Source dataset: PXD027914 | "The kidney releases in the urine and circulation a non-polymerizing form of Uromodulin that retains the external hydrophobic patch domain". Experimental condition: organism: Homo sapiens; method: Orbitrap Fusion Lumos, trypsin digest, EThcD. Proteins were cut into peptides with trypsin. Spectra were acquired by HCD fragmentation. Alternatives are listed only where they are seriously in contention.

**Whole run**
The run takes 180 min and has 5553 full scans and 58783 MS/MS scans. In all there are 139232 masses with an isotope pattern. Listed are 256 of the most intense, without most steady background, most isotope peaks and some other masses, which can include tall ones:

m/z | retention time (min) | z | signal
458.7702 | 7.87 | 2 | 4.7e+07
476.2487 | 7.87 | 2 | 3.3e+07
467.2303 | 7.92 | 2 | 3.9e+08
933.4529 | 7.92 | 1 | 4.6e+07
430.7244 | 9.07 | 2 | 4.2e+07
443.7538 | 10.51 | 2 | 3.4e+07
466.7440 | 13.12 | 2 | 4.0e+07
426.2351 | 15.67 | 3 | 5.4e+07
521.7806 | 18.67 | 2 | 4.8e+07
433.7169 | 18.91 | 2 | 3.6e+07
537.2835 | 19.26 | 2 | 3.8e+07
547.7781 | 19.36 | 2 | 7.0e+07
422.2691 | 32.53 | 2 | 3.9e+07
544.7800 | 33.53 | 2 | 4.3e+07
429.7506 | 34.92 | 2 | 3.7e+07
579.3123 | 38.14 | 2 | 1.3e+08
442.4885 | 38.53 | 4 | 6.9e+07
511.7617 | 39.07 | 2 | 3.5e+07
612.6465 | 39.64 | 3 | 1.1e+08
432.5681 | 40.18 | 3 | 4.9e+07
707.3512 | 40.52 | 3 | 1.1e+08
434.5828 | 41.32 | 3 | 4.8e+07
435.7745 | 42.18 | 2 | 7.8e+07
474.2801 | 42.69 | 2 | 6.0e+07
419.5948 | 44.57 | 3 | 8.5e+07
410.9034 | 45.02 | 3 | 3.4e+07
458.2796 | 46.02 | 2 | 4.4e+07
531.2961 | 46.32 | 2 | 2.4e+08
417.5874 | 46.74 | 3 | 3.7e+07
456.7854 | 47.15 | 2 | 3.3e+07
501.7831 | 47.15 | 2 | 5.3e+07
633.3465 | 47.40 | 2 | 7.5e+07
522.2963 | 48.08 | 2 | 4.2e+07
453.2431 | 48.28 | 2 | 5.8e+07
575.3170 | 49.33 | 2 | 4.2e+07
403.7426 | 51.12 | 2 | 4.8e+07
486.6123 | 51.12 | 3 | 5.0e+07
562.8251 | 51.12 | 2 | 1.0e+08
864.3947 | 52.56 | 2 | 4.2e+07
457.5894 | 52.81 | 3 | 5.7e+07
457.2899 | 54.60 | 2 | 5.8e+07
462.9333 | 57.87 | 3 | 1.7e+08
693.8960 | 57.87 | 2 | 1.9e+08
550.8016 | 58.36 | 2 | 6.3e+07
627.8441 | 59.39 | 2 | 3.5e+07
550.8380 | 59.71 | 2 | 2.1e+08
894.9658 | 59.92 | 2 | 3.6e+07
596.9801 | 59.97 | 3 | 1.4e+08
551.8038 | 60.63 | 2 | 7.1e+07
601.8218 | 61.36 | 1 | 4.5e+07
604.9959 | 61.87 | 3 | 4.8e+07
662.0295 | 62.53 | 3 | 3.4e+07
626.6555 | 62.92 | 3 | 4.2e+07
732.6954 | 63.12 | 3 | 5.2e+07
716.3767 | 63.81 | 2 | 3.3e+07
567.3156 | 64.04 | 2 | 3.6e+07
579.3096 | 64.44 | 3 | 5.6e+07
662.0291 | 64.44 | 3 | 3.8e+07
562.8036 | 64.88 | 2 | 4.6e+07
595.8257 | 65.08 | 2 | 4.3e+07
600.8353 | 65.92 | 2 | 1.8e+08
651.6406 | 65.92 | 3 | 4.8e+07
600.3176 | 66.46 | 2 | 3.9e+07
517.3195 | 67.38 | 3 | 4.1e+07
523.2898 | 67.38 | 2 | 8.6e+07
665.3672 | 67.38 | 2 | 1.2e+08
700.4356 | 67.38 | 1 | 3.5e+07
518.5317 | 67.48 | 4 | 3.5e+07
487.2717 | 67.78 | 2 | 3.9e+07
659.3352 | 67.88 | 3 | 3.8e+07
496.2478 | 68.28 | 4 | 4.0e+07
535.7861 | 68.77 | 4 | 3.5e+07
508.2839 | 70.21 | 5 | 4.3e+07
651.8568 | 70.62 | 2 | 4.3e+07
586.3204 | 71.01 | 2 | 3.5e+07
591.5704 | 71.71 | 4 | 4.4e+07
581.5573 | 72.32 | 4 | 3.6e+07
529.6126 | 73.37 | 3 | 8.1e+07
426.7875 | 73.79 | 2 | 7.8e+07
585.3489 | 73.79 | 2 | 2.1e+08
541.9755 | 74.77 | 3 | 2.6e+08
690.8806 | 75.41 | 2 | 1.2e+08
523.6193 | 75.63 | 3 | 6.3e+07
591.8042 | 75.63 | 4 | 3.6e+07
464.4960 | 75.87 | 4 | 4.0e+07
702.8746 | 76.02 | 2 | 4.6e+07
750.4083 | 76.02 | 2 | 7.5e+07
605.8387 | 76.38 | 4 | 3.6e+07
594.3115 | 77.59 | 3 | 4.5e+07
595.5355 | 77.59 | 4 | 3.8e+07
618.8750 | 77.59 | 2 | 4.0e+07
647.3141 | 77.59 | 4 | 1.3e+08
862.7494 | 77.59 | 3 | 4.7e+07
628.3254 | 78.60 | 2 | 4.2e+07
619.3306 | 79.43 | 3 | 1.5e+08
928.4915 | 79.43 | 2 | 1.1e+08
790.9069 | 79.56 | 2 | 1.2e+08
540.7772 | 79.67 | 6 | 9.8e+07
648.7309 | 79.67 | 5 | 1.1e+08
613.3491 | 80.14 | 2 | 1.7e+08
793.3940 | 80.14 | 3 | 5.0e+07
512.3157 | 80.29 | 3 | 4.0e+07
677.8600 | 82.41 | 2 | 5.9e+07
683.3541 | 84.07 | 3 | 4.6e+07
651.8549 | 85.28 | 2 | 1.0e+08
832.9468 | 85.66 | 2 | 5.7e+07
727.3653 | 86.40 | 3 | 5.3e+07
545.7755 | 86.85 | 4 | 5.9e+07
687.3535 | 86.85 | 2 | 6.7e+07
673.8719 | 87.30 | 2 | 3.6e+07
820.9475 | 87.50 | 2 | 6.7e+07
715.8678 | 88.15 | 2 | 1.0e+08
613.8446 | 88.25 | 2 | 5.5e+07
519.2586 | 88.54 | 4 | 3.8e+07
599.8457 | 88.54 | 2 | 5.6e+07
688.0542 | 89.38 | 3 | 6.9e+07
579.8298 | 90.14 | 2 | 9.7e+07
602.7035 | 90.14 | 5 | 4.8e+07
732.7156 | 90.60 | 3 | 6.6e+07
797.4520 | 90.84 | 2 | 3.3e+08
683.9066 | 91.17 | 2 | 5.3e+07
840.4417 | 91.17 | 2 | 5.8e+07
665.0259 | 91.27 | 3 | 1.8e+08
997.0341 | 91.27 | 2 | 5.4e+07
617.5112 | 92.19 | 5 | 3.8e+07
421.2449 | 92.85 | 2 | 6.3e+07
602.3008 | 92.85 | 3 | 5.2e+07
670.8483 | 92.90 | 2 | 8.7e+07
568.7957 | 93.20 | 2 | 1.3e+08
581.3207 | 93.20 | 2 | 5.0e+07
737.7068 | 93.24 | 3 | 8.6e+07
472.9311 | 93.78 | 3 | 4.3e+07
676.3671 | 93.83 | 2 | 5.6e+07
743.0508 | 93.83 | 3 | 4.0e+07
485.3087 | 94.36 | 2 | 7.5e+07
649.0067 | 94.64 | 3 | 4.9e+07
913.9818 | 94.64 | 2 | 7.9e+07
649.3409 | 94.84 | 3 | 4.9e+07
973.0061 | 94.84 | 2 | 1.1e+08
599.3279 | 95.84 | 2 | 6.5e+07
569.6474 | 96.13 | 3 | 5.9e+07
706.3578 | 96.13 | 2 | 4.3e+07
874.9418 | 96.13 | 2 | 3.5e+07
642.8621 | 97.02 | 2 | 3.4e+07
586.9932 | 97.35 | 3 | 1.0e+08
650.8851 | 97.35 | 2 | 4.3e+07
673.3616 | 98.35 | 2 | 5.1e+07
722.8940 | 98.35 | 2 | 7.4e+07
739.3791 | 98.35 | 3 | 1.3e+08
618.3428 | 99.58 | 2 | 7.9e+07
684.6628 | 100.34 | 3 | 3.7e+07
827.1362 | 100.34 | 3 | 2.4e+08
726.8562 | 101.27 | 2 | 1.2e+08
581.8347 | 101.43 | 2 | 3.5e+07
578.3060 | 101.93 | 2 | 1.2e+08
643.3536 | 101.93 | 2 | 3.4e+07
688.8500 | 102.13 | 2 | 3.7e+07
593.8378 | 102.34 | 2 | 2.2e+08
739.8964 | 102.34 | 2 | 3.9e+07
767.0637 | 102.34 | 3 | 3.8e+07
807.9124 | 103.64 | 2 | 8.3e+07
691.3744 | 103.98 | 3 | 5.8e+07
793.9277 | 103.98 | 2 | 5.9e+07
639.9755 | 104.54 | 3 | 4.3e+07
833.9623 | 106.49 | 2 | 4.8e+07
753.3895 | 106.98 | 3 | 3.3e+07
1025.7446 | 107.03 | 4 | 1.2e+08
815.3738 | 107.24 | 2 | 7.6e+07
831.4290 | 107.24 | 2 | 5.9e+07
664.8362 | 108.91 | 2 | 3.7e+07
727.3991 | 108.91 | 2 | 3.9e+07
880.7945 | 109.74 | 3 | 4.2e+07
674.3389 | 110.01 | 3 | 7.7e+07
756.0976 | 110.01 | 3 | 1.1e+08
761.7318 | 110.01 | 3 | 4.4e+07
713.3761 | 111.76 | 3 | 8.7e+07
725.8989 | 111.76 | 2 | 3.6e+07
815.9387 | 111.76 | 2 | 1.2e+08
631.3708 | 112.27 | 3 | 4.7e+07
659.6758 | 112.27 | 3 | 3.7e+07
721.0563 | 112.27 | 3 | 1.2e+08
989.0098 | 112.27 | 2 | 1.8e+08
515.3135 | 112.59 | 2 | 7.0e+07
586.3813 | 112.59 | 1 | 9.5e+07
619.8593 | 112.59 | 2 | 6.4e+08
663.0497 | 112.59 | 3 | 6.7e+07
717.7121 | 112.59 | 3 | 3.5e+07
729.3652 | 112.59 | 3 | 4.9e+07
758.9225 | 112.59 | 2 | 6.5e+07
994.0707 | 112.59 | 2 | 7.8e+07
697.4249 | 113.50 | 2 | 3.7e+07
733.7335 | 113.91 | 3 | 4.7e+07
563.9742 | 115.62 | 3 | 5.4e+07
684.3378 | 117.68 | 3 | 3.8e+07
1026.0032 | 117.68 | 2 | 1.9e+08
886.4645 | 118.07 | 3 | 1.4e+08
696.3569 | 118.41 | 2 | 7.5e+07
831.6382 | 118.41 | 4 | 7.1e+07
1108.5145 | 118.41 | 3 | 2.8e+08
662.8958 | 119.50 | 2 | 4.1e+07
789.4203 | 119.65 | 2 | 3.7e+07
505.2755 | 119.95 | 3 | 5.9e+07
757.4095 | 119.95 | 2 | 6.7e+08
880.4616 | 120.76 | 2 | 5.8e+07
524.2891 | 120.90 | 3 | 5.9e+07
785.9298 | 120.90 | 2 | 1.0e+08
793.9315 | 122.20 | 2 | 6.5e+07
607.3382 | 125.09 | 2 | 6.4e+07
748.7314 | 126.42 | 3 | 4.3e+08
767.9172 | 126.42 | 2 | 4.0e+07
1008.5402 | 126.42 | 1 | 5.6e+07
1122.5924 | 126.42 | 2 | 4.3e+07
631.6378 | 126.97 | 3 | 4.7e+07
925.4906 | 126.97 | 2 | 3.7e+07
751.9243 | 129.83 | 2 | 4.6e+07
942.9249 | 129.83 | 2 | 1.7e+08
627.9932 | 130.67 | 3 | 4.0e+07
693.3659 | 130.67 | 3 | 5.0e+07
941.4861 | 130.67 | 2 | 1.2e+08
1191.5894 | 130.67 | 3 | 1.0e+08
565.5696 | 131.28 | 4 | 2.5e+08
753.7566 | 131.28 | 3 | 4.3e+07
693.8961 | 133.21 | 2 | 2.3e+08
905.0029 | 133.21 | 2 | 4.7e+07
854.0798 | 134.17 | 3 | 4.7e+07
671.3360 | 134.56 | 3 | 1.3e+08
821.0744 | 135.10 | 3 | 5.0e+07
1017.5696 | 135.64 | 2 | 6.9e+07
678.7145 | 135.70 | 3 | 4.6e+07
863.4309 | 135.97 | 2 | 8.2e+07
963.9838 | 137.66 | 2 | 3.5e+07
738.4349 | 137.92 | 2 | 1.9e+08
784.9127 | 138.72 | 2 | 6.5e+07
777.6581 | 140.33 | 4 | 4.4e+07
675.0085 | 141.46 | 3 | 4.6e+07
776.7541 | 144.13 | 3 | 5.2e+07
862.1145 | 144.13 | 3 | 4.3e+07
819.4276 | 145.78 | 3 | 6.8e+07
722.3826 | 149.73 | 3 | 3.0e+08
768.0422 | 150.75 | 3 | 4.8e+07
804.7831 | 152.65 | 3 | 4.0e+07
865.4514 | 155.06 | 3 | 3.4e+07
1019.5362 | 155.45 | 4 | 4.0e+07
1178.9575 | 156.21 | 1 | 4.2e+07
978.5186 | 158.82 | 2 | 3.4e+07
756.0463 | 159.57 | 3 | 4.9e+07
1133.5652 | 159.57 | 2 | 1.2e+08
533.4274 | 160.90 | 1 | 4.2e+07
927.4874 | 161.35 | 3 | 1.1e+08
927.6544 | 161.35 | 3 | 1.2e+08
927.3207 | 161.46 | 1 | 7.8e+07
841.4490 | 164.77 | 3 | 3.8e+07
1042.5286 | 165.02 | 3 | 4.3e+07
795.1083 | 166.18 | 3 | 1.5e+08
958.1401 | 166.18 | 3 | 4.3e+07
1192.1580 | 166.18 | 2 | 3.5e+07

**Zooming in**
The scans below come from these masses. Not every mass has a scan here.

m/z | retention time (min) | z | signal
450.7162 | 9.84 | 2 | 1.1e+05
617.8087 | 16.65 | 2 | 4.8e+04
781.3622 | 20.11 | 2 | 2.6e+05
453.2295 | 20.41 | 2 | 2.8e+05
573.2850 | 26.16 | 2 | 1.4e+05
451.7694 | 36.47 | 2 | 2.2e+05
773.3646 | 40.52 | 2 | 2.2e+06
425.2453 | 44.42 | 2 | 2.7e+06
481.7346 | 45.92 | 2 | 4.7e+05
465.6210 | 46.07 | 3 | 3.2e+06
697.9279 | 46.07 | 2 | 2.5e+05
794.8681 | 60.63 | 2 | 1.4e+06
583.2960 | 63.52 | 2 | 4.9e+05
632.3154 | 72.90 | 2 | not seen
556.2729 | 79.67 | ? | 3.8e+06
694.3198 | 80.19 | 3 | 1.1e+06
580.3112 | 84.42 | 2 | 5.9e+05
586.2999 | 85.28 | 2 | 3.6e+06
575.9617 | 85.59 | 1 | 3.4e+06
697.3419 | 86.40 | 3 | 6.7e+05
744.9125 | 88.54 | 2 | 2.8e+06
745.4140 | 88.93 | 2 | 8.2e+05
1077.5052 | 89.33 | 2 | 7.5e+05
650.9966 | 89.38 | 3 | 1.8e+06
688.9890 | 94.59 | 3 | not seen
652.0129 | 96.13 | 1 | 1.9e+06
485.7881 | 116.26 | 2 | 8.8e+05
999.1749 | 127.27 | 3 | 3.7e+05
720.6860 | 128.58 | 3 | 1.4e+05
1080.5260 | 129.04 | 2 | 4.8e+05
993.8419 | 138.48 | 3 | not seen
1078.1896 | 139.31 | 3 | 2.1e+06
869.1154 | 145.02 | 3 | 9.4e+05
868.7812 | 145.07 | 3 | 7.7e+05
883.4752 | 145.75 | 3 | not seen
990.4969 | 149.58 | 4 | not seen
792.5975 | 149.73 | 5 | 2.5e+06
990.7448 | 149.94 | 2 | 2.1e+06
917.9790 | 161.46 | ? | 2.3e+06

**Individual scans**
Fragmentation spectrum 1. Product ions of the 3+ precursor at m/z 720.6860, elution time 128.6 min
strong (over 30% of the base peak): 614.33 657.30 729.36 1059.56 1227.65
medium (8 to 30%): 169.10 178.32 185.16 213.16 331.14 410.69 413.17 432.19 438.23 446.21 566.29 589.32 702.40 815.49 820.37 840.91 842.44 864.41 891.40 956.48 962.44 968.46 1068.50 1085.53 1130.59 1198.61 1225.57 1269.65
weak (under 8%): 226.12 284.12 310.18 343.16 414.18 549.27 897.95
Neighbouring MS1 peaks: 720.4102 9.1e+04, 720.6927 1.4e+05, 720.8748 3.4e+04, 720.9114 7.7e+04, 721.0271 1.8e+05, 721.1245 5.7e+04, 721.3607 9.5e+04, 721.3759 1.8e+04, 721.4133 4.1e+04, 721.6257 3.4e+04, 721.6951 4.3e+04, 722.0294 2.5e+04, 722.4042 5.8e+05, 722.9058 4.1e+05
ID: C(cam)GLTPQYAALENLYQQYK, probability 99%
Ion assignments: 310.18 y2+, 438.23 y3+, 566.29 y4+, 729.36 y5+, 842.44 y6+, 956.48 y7+, 1085.53 y8+, 1198.61 y9+, 1269.65 y10+, 331.14 b3+, 432.19 b4+, 657.30 b6+, 820.37 b7+, 891.40 b8+, 962.44 b9+, 549.27 y4-NH3+, 1068.50 y8-NH3+, 414.18 b4-H2O+
Probable second peptide in the scan: IVPADELLEEALK/2 at m/z 720.41, with 213.16 b2+, 589.32 y5+, 702.40 y6+, 815.49 y7+, 1059.56 y9+, 1130.59 y10+, 1227.65 y11+

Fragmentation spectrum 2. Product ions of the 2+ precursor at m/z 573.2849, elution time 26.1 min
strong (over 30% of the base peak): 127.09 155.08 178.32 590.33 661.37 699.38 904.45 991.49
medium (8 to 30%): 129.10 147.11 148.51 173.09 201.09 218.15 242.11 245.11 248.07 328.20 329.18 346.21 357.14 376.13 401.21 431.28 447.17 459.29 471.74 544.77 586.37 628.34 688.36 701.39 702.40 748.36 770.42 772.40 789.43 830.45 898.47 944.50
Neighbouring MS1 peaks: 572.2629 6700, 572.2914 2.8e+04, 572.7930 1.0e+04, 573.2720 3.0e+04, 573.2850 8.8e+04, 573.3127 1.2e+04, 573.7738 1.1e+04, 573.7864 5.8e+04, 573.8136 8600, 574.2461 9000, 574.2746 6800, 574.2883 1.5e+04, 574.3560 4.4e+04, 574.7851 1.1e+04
ID: GPSDQAMLQAK, probability 99%
Ion assignments: 147.11 y1+, 218.15 y2+, 346.21 y3+, 459.29 y4+, 590.33 y5+, 661.37 y6+, 789.43 y7+, 904.45 y8+, 991.49 y9+, 544.77 y10++, 155.08 b2+, 242.11 b3+, 357.14 b4+, 129.10 y1-H2O+, 328.20 y3-H2O+, 329.18 y3-NH3+, 772.40 y7-NH3+, 127.09 a2+

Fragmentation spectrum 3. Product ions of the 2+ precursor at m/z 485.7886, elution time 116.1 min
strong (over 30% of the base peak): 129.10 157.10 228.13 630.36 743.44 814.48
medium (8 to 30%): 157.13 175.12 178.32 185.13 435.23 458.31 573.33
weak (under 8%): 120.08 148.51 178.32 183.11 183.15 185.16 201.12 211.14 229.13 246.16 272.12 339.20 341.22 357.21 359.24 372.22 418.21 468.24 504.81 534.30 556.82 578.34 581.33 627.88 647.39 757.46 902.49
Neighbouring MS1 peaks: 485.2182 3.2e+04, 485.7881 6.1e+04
ID: NLIAAELAR, probability 25% / GAVIDGVLAR, probability 25% / GVAIDGVLAR, probability 15% / none of these, probability 35%
Ion assignments (top candidate): 175.12 y1+, 246.16 y2+, 359.24 y3+, 630.36 y6+, 743.44 y7+, 372.22 y7++, 228.13 b2+, 341.22 b3+, 229.13 y2-NH3+, 157.13 int(IA-CO), 185.13 int(IA), 272.12 int(AAE)

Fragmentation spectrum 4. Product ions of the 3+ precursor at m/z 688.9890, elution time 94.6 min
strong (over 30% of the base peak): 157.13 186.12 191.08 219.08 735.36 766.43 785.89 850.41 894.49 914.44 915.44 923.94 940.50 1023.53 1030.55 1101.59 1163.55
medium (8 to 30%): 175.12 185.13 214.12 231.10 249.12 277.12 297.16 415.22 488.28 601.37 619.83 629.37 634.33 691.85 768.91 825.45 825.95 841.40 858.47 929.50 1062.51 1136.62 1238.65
ID: SMFETADM(ox)IEQHNLLNR, probability 99%
Ion assignments: 175.12 y1+, 629.37 y5+, 766.43 y6+, 894.49 y7+, 1023.53 y8+, 1136.62 y9+, 735.36 y12++, 785.89 y13++, 850.41 y14++, 923.94 y15++, 219.08 b2+, 841.40 y14-H2O++, 191.08 a2+, 231.10 int(ET), 249.12 int(FE-CO), 277.12 int(FE)
Probable second peptide in the scan: AITELAVQHATAEQIAELR/3 at m/z 688.71, with 185.13 b2+, 415.22 b4+, 488.28 y4+, 601.37 y5+, 858.47 y7+, 929.50 y8+, 1030.55 y9+, 1101.59 y10+, 1238.65 y11+

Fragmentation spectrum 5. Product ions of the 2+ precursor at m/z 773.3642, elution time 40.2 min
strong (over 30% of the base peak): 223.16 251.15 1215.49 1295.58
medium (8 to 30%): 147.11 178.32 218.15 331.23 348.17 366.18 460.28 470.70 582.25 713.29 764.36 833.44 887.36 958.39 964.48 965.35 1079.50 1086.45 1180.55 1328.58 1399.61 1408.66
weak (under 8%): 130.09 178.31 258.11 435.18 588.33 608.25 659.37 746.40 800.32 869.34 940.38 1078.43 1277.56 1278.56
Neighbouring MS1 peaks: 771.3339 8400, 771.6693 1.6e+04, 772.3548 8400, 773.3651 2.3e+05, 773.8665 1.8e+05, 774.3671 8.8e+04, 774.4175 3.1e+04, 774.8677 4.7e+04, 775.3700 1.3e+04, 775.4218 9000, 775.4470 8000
ID: HIDTDMSSAQEIAK, probability 75% / HIDTDMSSAQELAK, probability 25%
These differ only by I and L, which have the same mass.
Ion assignments (top candidate): 147.11 y1+, 218.15 y2+, 331.23 y3+, 460.28 y4+, 588.33 y5+, 659.37 y6+, 746.40 y7+, 833.44 y8+, 964.48 y9+, 1079.50 y10+, 1180.55 y11+, 1295.58 y12+, 1408.66 y13+, 251.15 b2+, 366.18 b3+, 582.25 b5+, 713.29 b6+, 800.32 b7+, 887.36 b8+, 958.39 b9+, 1086.45 b10+, 1215.49 b11+, 608.25 b11++, 1328.58 b12+, 1399.61 b13+, 130.09 y1-NH3+, 1277.56 y12-H2O+, 1278.56 y12-NH3+, 348.17 b3-H2O+, 869.34 b8-H2O+, 435.18 b8-H2O++, 940.38 b9-H2O+, 470.70 b9-H2O++, 223.16 a2+, 764.36 prec-H2O++, 258.11 int(QE)

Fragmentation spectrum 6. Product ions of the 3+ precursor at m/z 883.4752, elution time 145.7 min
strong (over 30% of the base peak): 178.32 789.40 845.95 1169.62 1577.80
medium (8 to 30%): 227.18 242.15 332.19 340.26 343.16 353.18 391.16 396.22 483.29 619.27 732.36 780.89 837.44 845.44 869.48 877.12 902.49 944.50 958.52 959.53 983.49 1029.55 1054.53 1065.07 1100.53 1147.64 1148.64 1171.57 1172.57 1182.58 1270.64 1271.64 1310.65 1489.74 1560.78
ID: LGGDEFIILLPGLQQASDAQHLANK, probability 90%
Ion assignments: 332.19 y3+, 983.49 y9+, 1054.53 y10+, 1182.58 y11+, 1310.65 y12+, 1577.80 y15+, 789.40 y15++, 845.95 y16++, 902.49 y17++, 343.16 b4+, 619.27 b6+, 732.36 b7+, 845.44 b8+, 958.52 b9+, 1560.78 y15-NH3+, 780.89 y15-NH3++, 837.44 y16-NH3++, 227.18 int(II), 242.15 int(LQ), 340.26 int(IIL), 396.22 int(PGLQ)

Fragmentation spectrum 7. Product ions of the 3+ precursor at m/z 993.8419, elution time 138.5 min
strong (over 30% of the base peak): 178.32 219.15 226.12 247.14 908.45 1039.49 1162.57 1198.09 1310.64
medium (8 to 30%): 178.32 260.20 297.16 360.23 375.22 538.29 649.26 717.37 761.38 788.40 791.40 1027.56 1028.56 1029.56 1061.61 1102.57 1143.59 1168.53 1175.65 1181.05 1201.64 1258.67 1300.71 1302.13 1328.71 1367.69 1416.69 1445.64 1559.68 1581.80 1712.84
ID: FVLPQAPTRPVTINGGYEMPSWYDIK, probability 90%
Ion assignments: 260.20 y2+, 375.22 y3+, 538.29 y4+, 908.45 y7+, 1039.49 y8+, 1168.53 y9+, 1445.64 y12+, 1559.68 y13+, 1162.57 y20++, 1198.09 y21++, 1310.64 y23++, 247.14 b2+, 360.23 b3+, 1302.13 y23-NH3++, 219.15 a2+, 226.12 int(PQ), 297.16 int(PQA), 649.26 int(PSWYD)

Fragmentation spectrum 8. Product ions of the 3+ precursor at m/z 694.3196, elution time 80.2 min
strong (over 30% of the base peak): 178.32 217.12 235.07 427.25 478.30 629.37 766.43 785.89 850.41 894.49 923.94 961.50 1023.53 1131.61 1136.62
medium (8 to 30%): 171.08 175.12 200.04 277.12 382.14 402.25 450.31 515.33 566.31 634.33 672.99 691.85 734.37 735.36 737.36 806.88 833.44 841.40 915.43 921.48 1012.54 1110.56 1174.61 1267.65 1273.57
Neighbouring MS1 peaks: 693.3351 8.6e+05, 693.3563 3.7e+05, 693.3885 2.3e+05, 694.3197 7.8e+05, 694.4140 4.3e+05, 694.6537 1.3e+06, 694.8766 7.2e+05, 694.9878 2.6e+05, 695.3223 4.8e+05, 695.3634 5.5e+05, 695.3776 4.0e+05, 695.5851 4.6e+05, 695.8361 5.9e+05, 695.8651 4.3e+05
Against scan 4, this peptide measures about 15.99 Da heavier. Shared peaks include that scan's y6+, y7+, y8+, y9+, y12++, y13++, y14++ and y15++. Shifted by that mass: scan 4's b2+ to 235.07.
ID: SM(ox)FETADM(ox)IEQHNLLNR, probability 99%
Ion assignments: 175.12 y1+, 402.25 y3+, 515.33 y4+, 629.37 y5+, 766.43 y6+, 894.49 y7+, 1023.53 y8+, 1136.62 y9+, 735.36 y12++, 785.89 y13++, 850.41 y14++, 923.94 y15++, 235.07 b2+, 382.14 b3+, 841.40 y14-H2O++, 915.43 y15-NH3++, 171.08 b2-CH4SO+, 672.99 prec-CH4SO+++, 277.12 int(FE)

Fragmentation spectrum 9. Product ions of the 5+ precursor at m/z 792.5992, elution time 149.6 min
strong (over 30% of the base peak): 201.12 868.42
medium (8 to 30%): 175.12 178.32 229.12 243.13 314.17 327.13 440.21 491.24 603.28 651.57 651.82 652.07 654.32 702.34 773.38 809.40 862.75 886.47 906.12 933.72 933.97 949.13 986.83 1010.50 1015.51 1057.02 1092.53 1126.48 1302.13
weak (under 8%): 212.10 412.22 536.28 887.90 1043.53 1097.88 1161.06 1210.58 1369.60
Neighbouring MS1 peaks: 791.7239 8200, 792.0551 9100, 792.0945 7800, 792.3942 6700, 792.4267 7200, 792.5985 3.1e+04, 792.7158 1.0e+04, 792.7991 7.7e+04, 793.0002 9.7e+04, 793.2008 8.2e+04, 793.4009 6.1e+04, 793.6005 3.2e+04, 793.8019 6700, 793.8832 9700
ID: DLPNDIYVAIEIPANHAPIKYEIDKDSDC(cam)LFVDR, probability 99%
Ion assignments: 175.12 y1+, 536.28 y4+, 809.40 y6+, 1126.48 y9+, 1369.60 y11+, 887.90 y14++, 1057.02 y17++, 1092.53 y18++, 1161.06 y19++, 1302.13 y22++, 868.42 y22+++, 906.12 y23+++, 949.13 y24+++, 986.83 y25+++, 1010.50 y26+++, 1043.53 y27+++, 1097.88 y28+++, 229.12 b2+, 440.21 b4+, 201.12 a2+, 412.22 a4+, 212.10 int(PN), 243.13 int(IE), 314.17 int(AIE), 327.13 int(PND), 491.24 int(PANHA), 603.28 int(PNDIY), 702.34 int(PNDIYV)

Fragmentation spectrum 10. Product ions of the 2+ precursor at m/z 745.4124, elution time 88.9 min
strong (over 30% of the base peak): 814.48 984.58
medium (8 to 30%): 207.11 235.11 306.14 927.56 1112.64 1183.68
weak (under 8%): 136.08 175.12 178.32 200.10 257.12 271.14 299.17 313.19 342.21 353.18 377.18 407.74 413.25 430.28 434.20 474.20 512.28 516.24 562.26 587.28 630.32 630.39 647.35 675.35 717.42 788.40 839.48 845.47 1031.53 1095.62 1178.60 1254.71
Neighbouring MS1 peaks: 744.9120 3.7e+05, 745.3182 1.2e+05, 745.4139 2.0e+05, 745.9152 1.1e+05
ID: AYAAQGLPSSIAALR via the M+1 peak, probability 99%
Ion assignments: 175.12 y1+, 430.28 y4+, 630.39 y6+, 717.42 y7+, 814.48 y8+, 407.74 y8++, 927.56 y9+, 984.58 y10+, 1112.64 y11+, 1183.68 y12+, 1254.71 y13+, 235.11 b2+, 306.14 b3+, 377.18 b4+, 562.26 b6+, 675.35 b7+, 342.21 y3-NH3+, 413.25 y4-NH3+, 1095.62 y11-NH3+, 207.11 a2+, 647.35 a7+, 200.10 int(AQ), 257.12 int(AQG), 271.14 int(AAQ), 299.17 int(QGL), 434.20 int(YAAQ), 136.08 Imm-Y

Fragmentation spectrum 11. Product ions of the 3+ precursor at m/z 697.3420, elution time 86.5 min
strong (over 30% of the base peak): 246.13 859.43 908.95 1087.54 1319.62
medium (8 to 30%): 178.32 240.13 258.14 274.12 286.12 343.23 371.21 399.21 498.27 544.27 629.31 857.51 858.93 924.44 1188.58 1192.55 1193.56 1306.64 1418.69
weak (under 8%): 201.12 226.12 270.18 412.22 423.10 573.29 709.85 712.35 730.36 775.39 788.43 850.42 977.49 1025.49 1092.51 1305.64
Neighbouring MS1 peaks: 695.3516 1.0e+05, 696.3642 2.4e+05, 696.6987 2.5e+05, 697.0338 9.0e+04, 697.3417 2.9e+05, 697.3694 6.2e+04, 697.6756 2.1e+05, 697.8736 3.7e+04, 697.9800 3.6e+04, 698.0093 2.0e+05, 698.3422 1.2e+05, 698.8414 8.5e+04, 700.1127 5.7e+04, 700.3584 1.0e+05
ID: C(cam)IPGMLVMTPSDENELRK, probability 90%
Ion assignments: 788.43 y6+, 1087.54 y9+, 544.27 y9++, 1188.58 y10+, 1319.62 y11+, 1418.69 y12+, 709.85 y12++, 908.95 y16++, 274.12 b2+, 246.13 a2+, 286.12 int(PGM), 399.21 int(IPGM), 498.27 int(PGMLV), 629.31 int(PGMLVM)

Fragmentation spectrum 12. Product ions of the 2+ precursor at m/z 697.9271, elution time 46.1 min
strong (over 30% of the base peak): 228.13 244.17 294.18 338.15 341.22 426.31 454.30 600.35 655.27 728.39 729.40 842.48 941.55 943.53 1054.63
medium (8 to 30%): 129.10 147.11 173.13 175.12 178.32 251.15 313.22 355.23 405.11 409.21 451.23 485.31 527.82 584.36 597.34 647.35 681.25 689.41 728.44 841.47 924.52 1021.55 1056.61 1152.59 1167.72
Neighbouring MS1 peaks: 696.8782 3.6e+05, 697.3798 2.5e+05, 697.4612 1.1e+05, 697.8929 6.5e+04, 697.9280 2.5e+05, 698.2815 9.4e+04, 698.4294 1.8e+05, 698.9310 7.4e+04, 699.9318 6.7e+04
ID: AGVLIVNKPQSLR, probability 99%
Ion assignments: 175.12 y1+, 600.35 y5+, 728.44 y6+, 842.48 y7+, 941.55 y8+, 1054.63 y9+, 527.82 y9++, 1167.72 y10+, 584.36 y10++, 228.13 b3+, 341.22 b4+, 454.30 b5+, 924.52 y8-NH3+, 313.22 a4+, 426.31 a5+, 689.41 prec-NH3++
Probable second peptide in the scan: AEHLTLPADVQAK/2 at m/z 696.88, with 147.11 y1+, 338.15 b3+, 451.23 b4+, 728.39 y7+, 841.47 y8+

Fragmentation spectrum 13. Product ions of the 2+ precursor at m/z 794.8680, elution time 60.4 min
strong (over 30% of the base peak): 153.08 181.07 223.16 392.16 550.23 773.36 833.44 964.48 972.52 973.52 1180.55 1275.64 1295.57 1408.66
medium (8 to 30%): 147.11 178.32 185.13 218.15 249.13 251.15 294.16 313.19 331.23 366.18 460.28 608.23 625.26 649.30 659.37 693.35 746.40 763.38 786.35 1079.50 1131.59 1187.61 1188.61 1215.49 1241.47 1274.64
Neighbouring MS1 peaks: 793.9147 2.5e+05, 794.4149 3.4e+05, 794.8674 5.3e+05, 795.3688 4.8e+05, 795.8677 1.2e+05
ID: (carb)-HIDTDMSSAQEIAK, probability 55% / (carb)-HIDTDMSSAQELAK, probability 30%
These differ only by I and L, which have the same mass.
Ion assignments (top candidate): 147.11 y1+, 218.15 y2+, 331.23 y3+, 460.28 y4+, 659.37 y6+, 746.40 y7+, 833.44 y8+, 964.48 y9+, 1079.50 y10+, 1180.55 y11+, 1295.57 y12+, 1408.66 y13+, 181.07 b1+, 294.16 b2+, 625.26 b5+, 1241.47 b11-NH3+, 153.08 a1+, 786.35 prec-NH3++, 185.13 int(IA)

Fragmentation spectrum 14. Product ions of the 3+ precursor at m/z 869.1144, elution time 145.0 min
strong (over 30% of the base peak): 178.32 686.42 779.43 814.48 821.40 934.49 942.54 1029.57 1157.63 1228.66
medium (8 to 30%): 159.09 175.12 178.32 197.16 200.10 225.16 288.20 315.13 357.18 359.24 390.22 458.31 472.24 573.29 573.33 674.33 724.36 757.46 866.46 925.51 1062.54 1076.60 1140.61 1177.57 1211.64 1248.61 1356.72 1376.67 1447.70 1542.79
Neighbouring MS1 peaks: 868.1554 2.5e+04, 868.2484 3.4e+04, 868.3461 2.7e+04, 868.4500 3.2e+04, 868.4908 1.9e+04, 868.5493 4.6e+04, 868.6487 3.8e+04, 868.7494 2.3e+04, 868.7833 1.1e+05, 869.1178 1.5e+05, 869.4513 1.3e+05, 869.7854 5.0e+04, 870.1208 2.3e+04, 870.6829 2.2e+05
ID: KDEVTTFLQDAQAQSQGALDVALR via the M+1 peak, probability 99%
Ion assignments: 175.12 y1+, 288.20 y2+, 359.24 y3+, 458.31 y4+, 573.33 y5+, 686.42 y6+, 757.46 y7+, 814.48 y8+, 942.54 y9+, 1029.57 y10+, 1157.63 y11+, 1228.66 y12+, 1356.72 y13+, 1542.79 y15+, 472.24 b4+, 573.29 b5+, 674.33 b6+, 821.40 b7+, 934.49 b8+, 1062.54 b9+, 1177.57 b10+, 1248.61 b11+, 1376.67 b12+, 1447.70 b13+, 724.36 b13++, 925.51 y9-NH3+, 1140.61 y11-NH3+, 1211.64 y12-NH3+, 200.10 int(AQ), 315.13 int(QDA), 357.18 int(LQD)

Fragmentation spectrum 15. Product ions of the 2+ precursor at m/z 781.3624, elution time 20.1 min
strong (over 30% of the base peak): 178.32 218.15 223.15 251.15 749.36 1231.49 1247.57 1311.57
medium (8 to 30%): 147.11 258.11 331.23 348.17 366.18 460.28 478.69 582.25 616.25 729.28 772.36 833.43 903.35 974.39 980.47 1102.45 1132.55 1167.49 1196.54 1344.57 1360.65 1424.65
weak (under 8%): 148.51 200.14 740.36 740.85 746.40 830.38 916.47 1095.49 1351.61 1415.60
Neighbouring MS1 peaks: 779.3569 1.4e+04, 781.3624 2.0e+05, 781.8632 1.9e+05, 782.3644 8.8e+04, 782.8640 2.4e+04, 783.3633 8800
ID: HIDTDM(ox)SSAQEIAK, probability 75% / HIDTDM(ox)SSAQELAK, probability 25%
These differ only by I and L, which have the same mass.
Ion assignments (top candidate): 147.11 y1+, 218.15 y2+, 331.23 y3+, 460.28 y4+, 746.40 y7+, 833.43 y8+, 980.47 y9+, 1095.49 y10+, 1196.54 y11+, 1311.57 y12+, 1424.65 y13+, 251.15 b2+, 366.18 b3+, 582.25 b5+, 729.28 b6+, 903.35 b8+, 974.39 b9+, 1102.45 b10+, 1231.49 b11+, 616.25 b11++, 1344.57 b12+, 1415.60 b13+, 200.14 y2-H2O+, 916.47 y9-CH4SO+, 1132.55 y11-CH4SO+, 1247.57 y12-CH4SO+, 1360.65 y13-CH4SO+, 348.17 b3-H2O+, 478.69 b9-H2O++, 1167.49 b11-CH4SO+, 1351.61 b13-CH4SO+, 223.15 a2+, 749.36 prec-CH4SO++, 772.36 prec-H2O++, 258.11 int(QE)

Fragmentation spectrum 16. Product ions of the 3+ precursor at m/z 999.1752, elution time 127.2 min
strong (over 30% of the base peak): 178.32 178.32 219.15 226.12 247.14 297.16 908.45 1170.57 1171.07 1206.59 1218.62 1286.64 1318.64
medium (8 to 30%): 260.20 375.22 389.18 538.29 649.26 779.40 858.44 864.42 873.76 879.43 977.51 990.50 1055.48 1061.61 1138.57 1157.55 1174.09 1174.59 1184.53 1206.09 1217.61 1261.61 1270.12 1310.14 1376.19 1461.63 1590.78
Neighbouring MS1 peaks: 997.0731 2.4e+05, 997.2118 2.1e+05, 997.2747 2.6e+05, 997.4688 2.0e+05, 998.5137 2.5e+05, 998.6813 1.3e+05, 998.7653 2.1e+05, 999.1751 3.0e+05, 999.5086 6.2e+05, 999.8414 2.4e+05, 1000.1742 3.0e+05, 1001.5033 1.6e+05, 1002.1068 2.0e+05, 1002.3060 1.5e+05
Against scan 7, the neutral mass is about 16.00 Da heavier. The peaks in common include that scan's b2+, y2+, y3+, y4+ and y7+. Shifted by that mass, divided by the ion's charge: scan 7's y8+ to 1055.48, y9+ to 1184.53, y12+ to 1461.63, y20++ to 1170.57, y21++ to 1206.09.
ID: FVLPQAPTRPVTINGGYEM(ox)PSWYDIK, probability 90%
Ion assignments: 260.20 y2+, 375.22 y3+, 538.29 y4+, 908.45 y7+, 1055.48 y8+, 1184.53 y9+, 1461.63 y12+, 1170.57 y20++, 1206.09 y21++, 1270.12 y22++, 1318.64 y23++, 879.43 y23+++, 247.14 b2+, 1138.57 y20-CH4SO++, 1174.09 y21-CH4SO++, 1261.61 y22-NH3++, 1286.64 y23-CH4SO++, 1310.14 y23-NH3++, 219.15 a2+, 226.12 int(PQ), 297.16 int(PQA), 649.26 int(PSWYD), 1171.07 y20++ 13C, 1174.59 y21-CH4SO++ 13C, 1206.59 y21++ 13C

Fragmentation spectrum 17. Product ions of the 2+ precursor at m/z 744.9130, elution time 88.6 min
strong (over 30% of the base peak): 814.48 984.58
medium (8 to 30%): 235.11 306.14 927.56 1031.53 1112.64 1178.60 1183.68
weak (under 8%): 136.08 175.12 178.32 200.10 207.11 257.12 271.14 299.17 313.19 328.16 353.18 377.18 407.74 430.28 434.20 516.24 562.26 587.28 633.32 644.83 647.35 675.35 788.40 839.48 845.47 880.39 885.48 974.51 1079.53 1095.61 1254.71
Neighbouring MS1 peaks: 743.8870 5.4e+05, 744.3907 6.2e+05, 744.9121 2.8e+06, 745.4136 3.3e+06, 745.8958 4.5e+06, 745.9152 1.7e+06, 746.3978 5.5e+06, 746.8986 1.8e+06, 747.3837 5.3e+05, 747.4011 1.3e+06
ID: AYAAQGLPSSIAALR, probability 99%
Ion assignments: 175.12 y1+, 430.28 y4+, 814.48 y8+, 407.74 y8++, 927.56 y9+, 984.58 y10+, 1112.64 y11+, 1183.68 y12+, 1254.71 y13+, 235.11 b2+, 306.14 b3+, 377.18 b4+, 562.26 b6+, 675.35 b7+, 1095.61 y11-NH3+, 207.11 a2+, 647.35 a7+, 200.10 int(AQ), 257.12 int(AQG), 271.14 int(AAQ), 299.17 int(QGL), 328.16 int(AAQG), 434.20 int(YAAQ), 136.08 Imm-Y

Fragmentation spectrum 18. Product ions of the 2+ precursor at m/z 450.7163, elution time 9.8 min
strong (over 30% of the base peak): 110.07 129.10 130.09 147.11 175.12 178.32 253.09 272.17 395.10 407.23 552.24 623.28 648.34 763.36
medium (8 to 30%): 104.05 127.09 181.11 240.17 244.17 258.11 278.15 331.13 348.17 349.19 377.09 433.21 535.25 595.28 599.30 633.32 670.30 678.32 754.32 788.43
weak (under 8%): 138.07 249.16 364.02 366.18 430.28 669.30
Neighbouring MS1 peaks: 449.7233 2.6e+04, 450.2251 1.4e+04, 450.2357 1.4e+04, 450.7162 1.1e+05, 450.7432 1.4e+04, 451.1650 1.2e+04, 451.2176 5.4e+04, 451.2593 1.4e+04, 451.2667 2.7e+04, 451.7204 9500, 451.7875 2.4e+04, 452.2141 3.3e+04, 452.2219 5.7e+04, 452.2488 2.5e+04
ID: HDIGEAMK, probability 99%
Ion assignments: 147.11 y1+, 278.15 y2+, 349.19 y3+, 535.25 y5+, 648.34 y6+, 763.36 y7+, 253.09 b2+, 366.18 b3+, 552.24 b5+, 623.28 b6+, 754.32 b7+, 129.10 y1-H2O+, 130.09 y1-NH3+, 348.17 b3-H2O+, 595.28 a6+, 258.11 int(GEA), 104.05 Imm-M, 110.07 Imm-H

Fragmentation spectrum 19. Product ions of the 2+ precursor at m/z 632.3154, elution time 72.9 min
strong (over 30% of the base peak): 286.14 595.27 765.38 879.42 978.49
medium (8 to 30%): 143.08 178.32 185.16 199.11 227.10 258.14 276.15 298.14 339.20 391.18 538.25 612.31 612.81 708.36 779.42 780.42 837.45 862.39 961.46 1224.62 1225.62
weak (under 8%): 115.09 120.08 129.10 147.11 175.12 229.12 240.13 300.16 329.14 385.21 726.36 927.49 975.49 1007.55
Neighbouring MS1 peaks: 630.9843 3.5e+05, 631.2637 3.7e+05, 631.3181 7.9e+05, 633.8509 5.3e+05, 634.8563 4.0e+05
ID: GDIVNGIGFDEK, probability 99%
Ion assignments: 147.11 y1+, 276.15 y2+, 391.18 y3+, 538.25 y4+, 595.27 y5+, 708.36 y6+, 765.38 y7+, 879.42 y8+, 978.49 y9+, 286.14 b3+, 385.21 b4+, 129.10 y1-H2O+, 862.39 y8-NH3+, 961.46 y9-NH3+, 258.14 a3+, 229.12 int(DI), 120.08 Imm-F

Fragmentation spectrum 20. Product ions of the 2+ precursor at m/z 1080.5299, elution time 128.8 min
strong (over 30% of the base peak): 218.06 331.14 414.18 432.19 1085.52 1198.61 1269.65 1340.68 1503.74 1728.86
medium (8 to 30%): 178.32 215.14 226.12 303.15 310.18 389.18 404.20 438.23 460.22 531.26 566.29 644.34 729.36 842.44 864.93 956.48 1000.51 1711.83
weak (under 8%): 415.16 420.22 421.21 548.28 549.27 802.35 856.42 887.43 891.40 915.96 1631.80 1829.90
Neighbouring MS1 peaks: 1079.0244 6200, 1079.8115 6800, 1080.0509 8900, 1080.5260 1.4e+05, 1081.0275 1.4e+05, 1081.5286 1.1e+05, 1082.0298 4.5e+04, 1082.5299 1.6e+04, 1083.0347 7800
The same neutral mass as scan 1, in a different charge state and at about the same time. The peaks in common include that scan's y3+, y4+, y5+, y6+, y7+, y8+, y9+ and y10+.
ID: C(cam)GLTPQYAALENLYQQYK, probability 99%
Ion assignments: 310.18 y2+, 438.23 y3+, 566.29 y4+, 729.36 y5+, 842.44 y6+, 956.48 y7+, 1085.52 y8+, 1198.61 y9+, 1269.65 y10+, 1340.68 y11+, 1503.74 y12+, 1631.80 y13+, 1728.86 y14+, 864.93 y14++, 1829.90 y15+, 1000.51 y17++, 218.06 b2+, 331.14 b3+, 432.19 b4+, 891.40 b8+, 420.22 y3-H2O+, 421.21 y3-NH3+, 548.28 y4-H2O+, 549.27 y4-NH3+, 1711.83 y14-NH3+, 856.42 y14-NH3++, 414.18 b4-H2O+, 802.35 b7-H2O+, 303.15 a3+, 404.20 a4+, 215.14 int(LT), 226.12 int(PQ), 389.18 int(PQY), 460.22 int(PQYA), 531.26 int(PQYAA), 644.34 int(PQYAAL)

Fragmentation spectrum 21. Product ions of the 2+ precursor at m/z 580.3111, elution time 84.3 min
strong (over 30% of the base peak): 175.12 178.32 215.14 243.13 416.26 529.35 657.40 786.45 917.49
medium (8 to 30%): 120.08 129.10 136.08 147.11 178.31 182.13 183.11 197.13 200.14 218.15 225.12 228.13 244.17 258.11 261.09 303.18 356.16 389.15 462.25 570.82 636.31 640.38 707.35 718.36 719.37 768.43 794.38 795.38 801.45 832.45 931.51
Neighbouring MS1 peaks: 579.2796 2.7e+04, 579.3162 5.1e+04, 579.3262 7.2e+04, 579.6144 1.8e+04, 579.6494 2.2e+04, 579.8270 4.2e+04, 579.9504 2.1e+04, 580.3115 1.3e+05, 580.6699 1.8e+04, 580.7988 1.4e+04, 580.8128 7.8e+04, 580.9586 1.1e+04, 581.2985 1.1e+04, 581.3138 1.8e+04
ID: ELMEQLLQR, probability 99%
Ion assignments: 175.12 y1+, 303.18 y2+, 416.26 y3+, 529.35 y4+, 657.40 y5+, 786.45 y6+, 917.49 y7+, 243.13 b2+, 640.38 y5-NH3+, 768.43 y6-H2O+, 225.12 b2-H2O+, 356.16 b3-H2O+, 215.14 a2+, 258.11 int(EQ), 261.09 int(ME), 389.15 int(MEQ)

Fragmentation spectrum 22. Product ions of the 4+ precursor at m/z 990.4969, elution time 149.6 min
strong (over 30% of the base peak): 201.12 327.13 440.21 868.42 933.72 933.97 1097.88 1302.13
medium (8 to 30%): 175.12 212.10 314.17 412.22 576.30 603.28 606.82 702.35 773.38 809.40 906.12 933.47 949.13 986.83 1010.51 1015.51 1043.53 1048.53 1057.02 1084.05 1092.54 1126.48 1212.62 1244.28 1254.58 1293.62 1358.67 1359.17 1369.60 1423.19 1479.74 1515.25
Same neutral mass as scan 9, at another charge and at about the same time. Recurring here: that scan's y22++, y22+++, y23+++, y24+++, y25+++, y26+++, y27+++ and y28+++.
ID: DLPNDIYVAIEIPANHAPIKYEIDKDSDC(cam)LFVDR, probability 90%
Ion assignments: 175.12 y1+, 809.40 y6+, 1126.48 y9+, 1254.58 y10+, 1369.60 y11+, 1057.02 y17++, 1092.54 y18++, 1302.13 y22++, 868.42 y22+++, 1358.67 y23++, 906.12 y23+++, 1423.19 y24++, 949.13 y24+++, 1479.74 y25++, 986.83 y25+++, 1515.25 y26++, 1010.51 y26+++, 1043.53 y27+++, 1097.88 y28+++, 1244.28 y32+++, 933.47 y32++++, 440.21 b4+, 1293.62 y22-NH3++, 201.12 a2+, 412.22 a4+, 212.10 int(PN), 314.17 int(AIE), 327.13 int(PND), 603.28 int(PNDIY), 702.35 int(PNDIYV), 933.72 y32++++ 13C, 933.97 y32++++ 13C2, 1359.17 y23++ 13C

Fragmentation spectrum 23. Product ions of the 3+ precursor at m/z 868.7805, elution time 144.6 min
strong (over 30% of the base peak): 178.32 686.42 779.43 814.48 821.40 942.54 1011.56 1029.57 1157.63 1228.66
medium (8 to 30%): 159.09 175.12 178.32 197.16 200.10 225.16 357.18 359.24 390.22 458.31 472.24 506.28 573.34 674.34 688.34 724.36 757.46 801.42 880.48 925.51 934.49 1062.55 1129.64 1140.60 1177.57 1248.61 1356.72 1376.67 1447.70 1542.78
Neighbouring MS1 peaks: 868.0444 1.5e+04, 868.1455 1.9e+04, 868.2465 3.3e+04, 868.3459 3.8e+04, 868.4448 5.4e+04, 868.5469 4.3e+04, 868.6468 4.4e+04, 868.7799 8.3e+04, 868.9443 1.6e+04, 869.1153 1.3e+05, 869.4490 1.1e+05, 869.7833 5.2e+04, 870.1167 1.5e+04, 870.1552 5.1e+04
ID: KDEVTTFLQDAQAQSQGALDVALR, probability 99%
Ion assignments: 175.12 y1+, 359.24 y3+, 458.31 y4+, 573.34 y5+, 686.42 y6+, 757.46 y7+, 814.48 y8+, 942.54 y9+, 1029.57 y10+, 1157.63 y11+, 1228.66 y12+, 1356.72 y13+, 1542.78 y15+, 472.24 b4+, 674.34 b6+, 821.40 b7+, 934.49 b8+, 1062.55 b9+, 1177.57 b10+, 1248.61 b11+, 1376.67 b12+, 1447.70 b13+, 724.36 b13++, 925.51 y9-NH3+, 1011.56 y10-H2O+, 506.28 y10-H2O++, 1140.60 y11-NH3+, 200.10 int(AQ), 357.18 int(LQD)

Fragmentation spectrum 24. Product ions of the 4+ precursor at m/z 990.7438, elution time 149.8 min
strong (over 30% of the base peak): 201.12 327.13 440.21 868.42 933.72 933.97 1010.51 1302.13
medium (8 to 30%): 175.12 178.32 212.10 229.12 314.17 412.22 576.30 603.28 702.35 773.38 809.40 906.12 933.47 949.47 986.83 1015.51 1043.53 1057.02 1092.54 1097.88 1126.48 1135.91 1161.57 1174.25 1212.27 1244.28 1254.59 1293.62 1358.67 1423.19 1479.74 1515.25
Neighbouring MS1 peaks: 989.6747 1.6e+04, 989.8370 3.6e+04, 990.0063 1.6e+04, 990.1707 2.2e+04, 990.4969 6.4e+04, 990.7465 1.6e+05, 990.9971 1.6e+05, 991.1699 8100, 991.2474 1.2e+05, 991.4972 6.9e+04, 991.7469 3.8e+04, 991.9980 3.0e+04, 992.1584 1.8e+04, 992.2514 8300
ID: DLPNDIYVAIEIPANHAPIKYEIDKDSDC(cam)LFVDR via the M+1 peak, probability 85% / none of these, probability 15%
Ion assignments: 175.12 y1+, 809.40 y6+, 1126.48 y9+, 1254.59 y10+, 1057.02 y17++, 1092.54 y18++, 1302.13 y22++, 868.42 y22+++, 1358.67 y23++, 906.12 y23+++, 1423.19 y24++, 1479.74 y25++, 986.83 y25+++, 1515.25 y26++, 1010.51 y26+++, 1043.53 y27+++, 1097.88 y28+++, 1244.28 y32+++, 933.47 y32++++, 229.12 b2+, 440.21 b4+, 1293.62 y22-NH3++, 201.12 a2+, 412.22 a4+, 212.10 int(PN), 314.17 int(AIE), 327.13 int(PND), 603.28 int(PNDIY), 702.35 int(PNDIYV), 933.72 y32++++ 13C, 933.97 y32++++ 13C2

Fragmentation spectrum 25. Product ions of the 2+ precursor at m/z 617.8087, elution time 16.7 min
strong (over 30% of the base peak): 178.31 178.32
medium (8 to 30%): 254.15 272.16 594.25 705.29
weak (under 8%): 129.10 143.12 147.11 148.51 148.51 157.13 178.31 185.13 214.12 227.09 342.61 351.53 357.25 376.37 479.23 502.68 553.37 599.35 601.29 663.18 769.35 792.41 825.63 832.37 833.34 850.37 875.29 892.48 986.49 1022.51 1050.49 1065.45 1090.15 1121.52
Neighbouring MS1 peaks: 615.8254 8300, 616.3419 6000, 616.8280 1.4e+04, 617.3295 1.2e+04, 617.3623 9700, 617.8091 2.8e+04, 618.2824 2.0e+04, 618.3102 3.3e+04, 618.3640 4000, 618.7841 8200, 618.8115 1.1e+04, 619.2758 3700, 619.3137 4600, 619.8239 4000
ID: LASLM(ox)QQQGDK, probability 85% / none of these, probability 15%
Ion assignments: 147.11 y1+, 850.37 y7+, 1050.49 y9+, 1121.52 y10+, 185.13 b2+, 272.16 b3+, 129.10 y1-H2O+, 832.37 y7-H2O+, 833.34 y7-NH3+, 986.49 y9-CH4SO+, 254.15 b3-H2O+, 157.13 a2+

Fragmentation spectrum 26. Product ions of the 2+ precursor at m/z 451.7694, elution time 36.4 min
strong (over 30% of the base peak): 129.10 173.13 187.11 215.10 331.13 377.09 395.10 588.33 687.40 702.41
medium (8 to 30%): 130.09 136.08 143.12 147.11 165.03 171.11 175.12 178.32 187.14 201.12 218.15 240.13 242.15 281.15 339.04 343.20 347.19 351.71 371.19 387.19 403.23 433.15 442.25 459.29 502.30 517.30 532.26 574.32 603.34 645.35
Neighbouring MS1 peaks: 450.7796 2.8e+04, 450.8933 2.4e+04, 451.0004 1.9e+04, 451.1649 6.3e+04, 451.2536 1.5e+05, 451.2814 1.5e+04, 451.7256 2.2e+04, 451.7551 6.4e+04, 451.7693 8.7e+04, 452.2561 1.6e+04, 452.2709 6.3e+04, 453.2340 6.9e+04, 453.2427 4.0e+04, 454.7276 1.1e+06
ID: SIKDVAAAK, probability 65% / SLKDQLAK, probability 35%
More than one peptide fits the precursor and some of the fragments.
Ion assignments (top candidate): 147.11 y1+, 218.15 y2+, 459.29 y5+, 574.32 y6+, 702.41 y7+, 351.71 y7++, 201.12 b2+, 343.20 b7++, 129.10 y1-H2O+, 130.09 y1-NH3+, 173.13 a2+, 242.15 int(VAA)

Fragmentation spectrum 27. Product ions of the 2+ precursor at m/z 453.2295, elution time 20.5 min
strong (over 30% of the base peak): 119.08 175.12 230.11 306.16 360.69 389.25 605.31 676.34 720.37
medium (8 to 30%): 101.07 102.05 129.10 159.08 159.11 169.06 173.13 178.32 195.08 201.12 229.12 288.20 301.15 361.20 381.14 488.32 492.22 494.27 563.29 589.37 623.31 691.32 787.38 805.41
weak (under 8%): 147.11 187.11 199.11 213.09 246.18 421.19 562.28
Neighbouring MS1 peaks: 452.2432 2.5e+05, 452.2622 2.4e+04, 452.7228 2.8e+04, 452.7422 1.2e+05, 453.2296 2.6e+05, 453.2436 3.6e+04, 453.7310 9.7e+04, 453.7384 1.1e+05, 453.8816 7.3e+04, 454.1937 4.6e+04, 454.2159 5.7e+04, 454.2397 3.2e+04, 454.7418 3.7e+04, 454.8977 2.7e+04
ID: TQALADMR, probability 99%
Ion assignments: 175.12 y1+, 306.16 y2+, 421.19 y3+, 492.22 y4+, 605.31 y5+, 676.34 y6+, 230.11 b2+, 301.15 b3+, 787.38 y7-NH3+, 213.09 b2-NH3+, 101.07 Imm-Q

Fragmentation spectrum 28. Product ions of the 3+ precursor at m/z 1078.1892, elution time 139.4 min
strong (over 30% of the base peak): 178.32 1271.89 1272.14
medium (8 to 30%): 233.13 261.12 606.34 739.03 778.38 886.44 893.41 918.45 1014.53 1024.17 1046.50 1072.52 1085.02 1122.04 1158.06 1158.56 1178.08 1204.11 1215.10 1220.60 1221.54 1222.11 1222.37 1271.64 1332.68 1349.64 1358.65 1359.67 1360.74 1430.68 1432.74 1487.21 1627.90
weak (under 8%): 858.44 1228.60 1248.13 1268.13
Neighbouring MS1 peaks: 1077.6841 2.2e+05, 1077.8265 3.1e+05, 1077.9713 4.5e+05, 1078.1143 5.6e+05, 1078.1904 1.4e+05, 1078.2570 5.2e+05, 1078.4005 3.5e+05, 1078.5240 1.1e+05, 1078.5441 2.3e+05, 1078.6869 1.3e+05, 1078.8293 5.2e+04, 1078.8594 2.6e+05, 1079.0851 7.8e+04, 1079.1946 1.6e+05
ID: YPLGSSAELFGSLGNYNLKDNVDGDGVQFR, probability 45% / YPLGSSAELFGSIGNYNLKDNVDGDGVQFR, probability 15% / none of these, probability 40%
These differ only by I and L, which have the same mass.
Ion assignments (top candidate): 606.34 y5+, 778.38 y7+, 893.41 y8+, 1221.54 y11+, 1349.64 y12+, 1158.06 y21++, 261.12 b2+, 918.45 b9+, 233.13 a2+, 1072.52 prec-NH3+++, 1158.56 y21++ 13C

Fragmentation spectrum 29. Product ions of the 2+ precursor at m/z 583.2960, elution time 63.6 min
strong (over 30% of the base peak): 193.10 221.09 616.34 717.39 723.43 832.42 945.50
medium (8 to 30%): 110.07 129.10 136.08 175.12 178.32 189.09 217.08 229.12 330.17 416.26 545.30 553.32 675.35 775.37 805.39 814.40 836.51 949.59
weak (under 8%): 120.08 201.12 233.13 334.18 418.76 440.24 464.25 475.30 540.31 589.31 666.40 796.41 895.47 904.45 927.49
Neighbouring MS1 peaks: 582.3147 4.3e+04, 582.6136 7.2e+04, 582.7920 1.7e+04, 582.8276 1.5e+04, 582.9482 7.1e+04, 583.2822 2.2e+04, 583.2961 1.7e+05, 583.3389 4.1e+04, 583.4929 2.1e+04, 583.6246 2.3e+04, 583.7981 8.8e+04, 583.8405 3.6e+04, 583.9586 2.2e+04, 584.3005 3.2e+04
ID: GYLDTAEQLR, probability 99%
Ion assignments: 175.12 y1+, 416.26 y3+, 545.30 y4+, 616.34 y5+, 717.39 y6+, 832.42 y7+, 945.50 y8+, 221.09 b2+, 334.18 b3+, 814.40 y7-H2O+, 927.49 y8-H2O+, 464.25 y8-H2O++, 193.10 a2+, 189.09 int(DT-CO), 201.12 int(LD-CO), 217.08 int(DT), 229.12 int(LD), 330.17 int(LDT), 136.08 Imm-Y

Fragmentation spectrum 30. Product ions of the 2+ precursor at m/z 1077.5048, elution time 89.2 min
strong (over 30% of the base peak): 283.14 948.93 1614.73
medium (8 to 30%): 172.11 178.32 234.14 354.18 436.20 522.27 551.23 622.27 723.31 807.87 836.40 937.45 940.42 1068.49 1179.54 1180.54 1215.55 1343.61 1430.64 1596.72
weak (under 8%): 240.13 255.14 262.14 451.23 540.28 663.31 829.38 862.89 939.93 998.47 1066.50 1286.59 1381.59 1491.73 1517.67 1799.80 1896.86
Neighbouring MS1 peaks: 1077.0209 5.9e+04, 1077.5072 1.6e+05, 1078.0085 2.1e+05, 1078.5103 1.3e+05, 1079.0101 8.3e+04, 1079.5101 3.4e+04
ID: ASVPGQPSSGAFMTLTADSDSK, probability 99%
Ion assignments: 234.14 y2+, 436.20 y4+, 551.23 y5+, 622.27 y6+, 723.31 y7+, 836.40 y8+, 937.45 y9+, 1068.49 y10+, 1215.55 y11+, 1286.59 y12+, 1343.61 y13+, 1430.64 y14+, 1517.67 y15+, 1614.73 y16+, 807.87 y16++, 1799.80 y18+, 1896.86 y19+, 948.93 y19++, 998.47 y20++, 540.28 b6+, 1596.72 y16-H2O+, 862.89 y17-H2O++, 939.93 y19-H2O++, 940.42 y19-NH3++, 240.13 b3-H2O+, 522.27 b6-H2O+, 283.14 int(PGQ)

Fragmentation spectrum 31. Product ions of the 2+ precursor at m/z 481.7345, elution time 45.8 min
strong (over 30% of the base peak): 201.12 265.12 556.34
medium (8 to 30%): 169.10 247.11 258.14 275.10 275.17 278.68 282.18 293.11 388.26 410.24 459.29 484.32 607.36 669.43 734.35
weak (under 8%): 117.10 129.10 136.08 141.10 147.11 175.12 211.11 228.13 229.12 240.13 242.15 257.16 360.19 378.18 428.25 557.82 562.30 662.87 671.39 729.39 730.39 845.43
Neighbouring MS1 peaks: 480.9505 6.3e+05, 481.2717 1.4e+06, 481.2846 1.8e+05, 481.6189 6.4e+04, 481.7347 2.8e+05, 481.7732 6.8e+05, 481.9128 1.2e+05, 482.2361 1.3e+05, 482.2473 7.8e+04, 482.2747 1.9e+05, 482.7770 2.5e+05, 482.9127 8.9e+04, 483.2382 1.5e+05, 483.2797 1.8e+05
ID: DIGDALC(cam)AK, probability 99%
Ion assignments: 147.11 y1+, 378.18 y3+, 562.30 y5+, 734.35 y7+, 229.12 b2+, 129.10 y1-H2O+, 211.11 b2-H2O+, 201.12 a2+, 258.14 a3+

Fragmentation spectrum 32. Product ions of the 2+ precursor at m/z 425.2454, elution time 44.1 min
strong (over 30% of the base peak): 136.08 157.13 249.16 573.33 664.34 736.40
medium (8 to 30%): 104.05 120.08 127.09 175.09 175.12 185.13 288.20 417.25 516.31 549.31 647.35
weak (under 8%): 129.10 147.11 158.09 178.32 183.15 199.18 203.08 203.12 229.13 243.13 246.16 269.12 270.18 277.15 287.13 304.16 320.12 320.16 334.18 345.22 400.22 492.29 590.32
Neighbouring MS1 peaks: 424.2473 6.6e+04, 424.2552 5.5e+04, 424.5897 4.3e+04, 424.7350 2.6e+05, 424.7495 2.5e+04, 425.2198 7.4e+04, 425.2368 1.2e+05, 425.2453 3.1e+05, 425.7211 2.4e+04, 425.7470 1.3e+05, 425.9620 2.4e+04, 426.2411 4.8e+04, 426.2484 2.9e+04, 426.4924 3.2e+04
ID: IYGVLER, probability 90%
Ion assignments: 175.12 y1+, 304.16 y2+, 417.25 y3+, 516.31 y4+, 573.33 y5+, 736.40 y6+, 277.15 b2+, 334.18 b3+, 158.09 y1-NH3+, 287.13 y2-NH3+, 400.22 y3-NH3+, 249.16 a2+, 243.13 int(LE), 270.18 int(GVL), 320.16 int(YGV), 136.08 Imm-Y

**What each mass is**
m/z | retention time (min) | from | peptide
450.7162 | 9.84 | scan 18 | HDIGEAMK
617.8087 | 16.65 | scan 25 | LASLM(ox)QQQGDK
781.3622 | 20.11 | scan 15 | HIDTDM(ox)SSAQEIAK (I or L uncertain)
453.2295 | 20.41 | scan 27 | TQALADMR
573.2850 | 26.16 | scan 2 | GPSDQAMLQAK
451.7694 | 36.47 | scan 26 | SIKDVAAAK (uncertain)
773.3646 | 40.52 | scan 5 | HIDTDMSSAQEIAK (I or L uncertain)
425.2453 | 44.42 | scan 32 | IYGVLER
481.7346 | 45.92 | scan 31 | DIGDALC(cam)AK
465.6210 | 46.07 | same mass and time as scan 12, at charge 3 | AGVLIVNKPQSLR
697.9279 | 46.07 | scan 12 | AGVLIVNKPQSLR
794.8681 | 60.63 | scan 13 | (carb)-HIDTDMSSAQEIAK (I or L uncertain)
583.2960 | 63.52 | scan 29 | GYLDTAEQLR
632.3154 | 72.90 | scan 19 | GDIVNGIGFDEK
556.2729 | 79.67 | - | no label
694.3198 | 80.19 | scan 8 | SM(ox)FETADM(ox)IEQHNLLNR
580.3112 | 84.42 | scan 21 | ELMEQLLQR
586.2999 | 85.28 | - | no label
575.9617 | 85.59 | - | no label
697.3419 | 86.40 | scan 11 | C(cam)IPGMLVMTPSDENELRK
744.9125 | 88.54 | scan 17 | AYAAQGLPSSIAALR
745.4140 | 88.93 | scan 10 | AYAAQGLPSSIAALR via the M+1 peak
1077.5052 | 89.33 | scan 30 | ASVPGQPSSGAFMTLTADSDSK
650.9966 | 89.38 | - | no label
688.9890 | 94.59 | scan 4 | SMFETADM(ox)IEQHNLLNR
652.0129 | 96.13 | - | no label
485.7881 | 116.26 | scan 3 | NLIAAELAR (only a guess)
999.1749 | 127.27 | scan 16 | FVLPQAPTRPVTINGGYEM(ox)PSWYDIK
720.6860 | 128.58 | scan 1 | C(cam)GLTPQYAALENLYQQYK
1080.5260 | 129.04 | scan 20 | C(cam)GLTPQYAALENLYQQYK
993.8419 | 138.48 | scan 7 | FVLPQAPTRPVTINGGYEMPSWYDIK
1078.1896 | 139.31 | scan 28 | YPLGSSAELFGSLGNYNLKDNVDGDGVQFR (only a guess)
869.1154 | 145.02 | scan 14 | KDEVTTFLQDAQAQSQGALDVALR via the M+1 peak
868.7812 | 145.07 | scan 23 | KDEVTTFLQDAQAQSQGALDVALR
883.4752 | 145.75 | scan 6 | LGGDEFIILLPGLQQASDAQHLANK
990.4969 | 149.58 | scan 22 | DLPNDIYVAIEIPANHAPIKYEIDKDSDC(cam)LFVDR
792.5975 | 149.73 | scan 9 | DLPNDIYVAIEIPANHAPIKYEIDKDSDC(cam)LFVDR
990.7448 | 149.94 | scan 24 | DLPNDIYVAIEIPANHAPIKYEIDKDSDC(cam)LFVDR via the M+1 peak
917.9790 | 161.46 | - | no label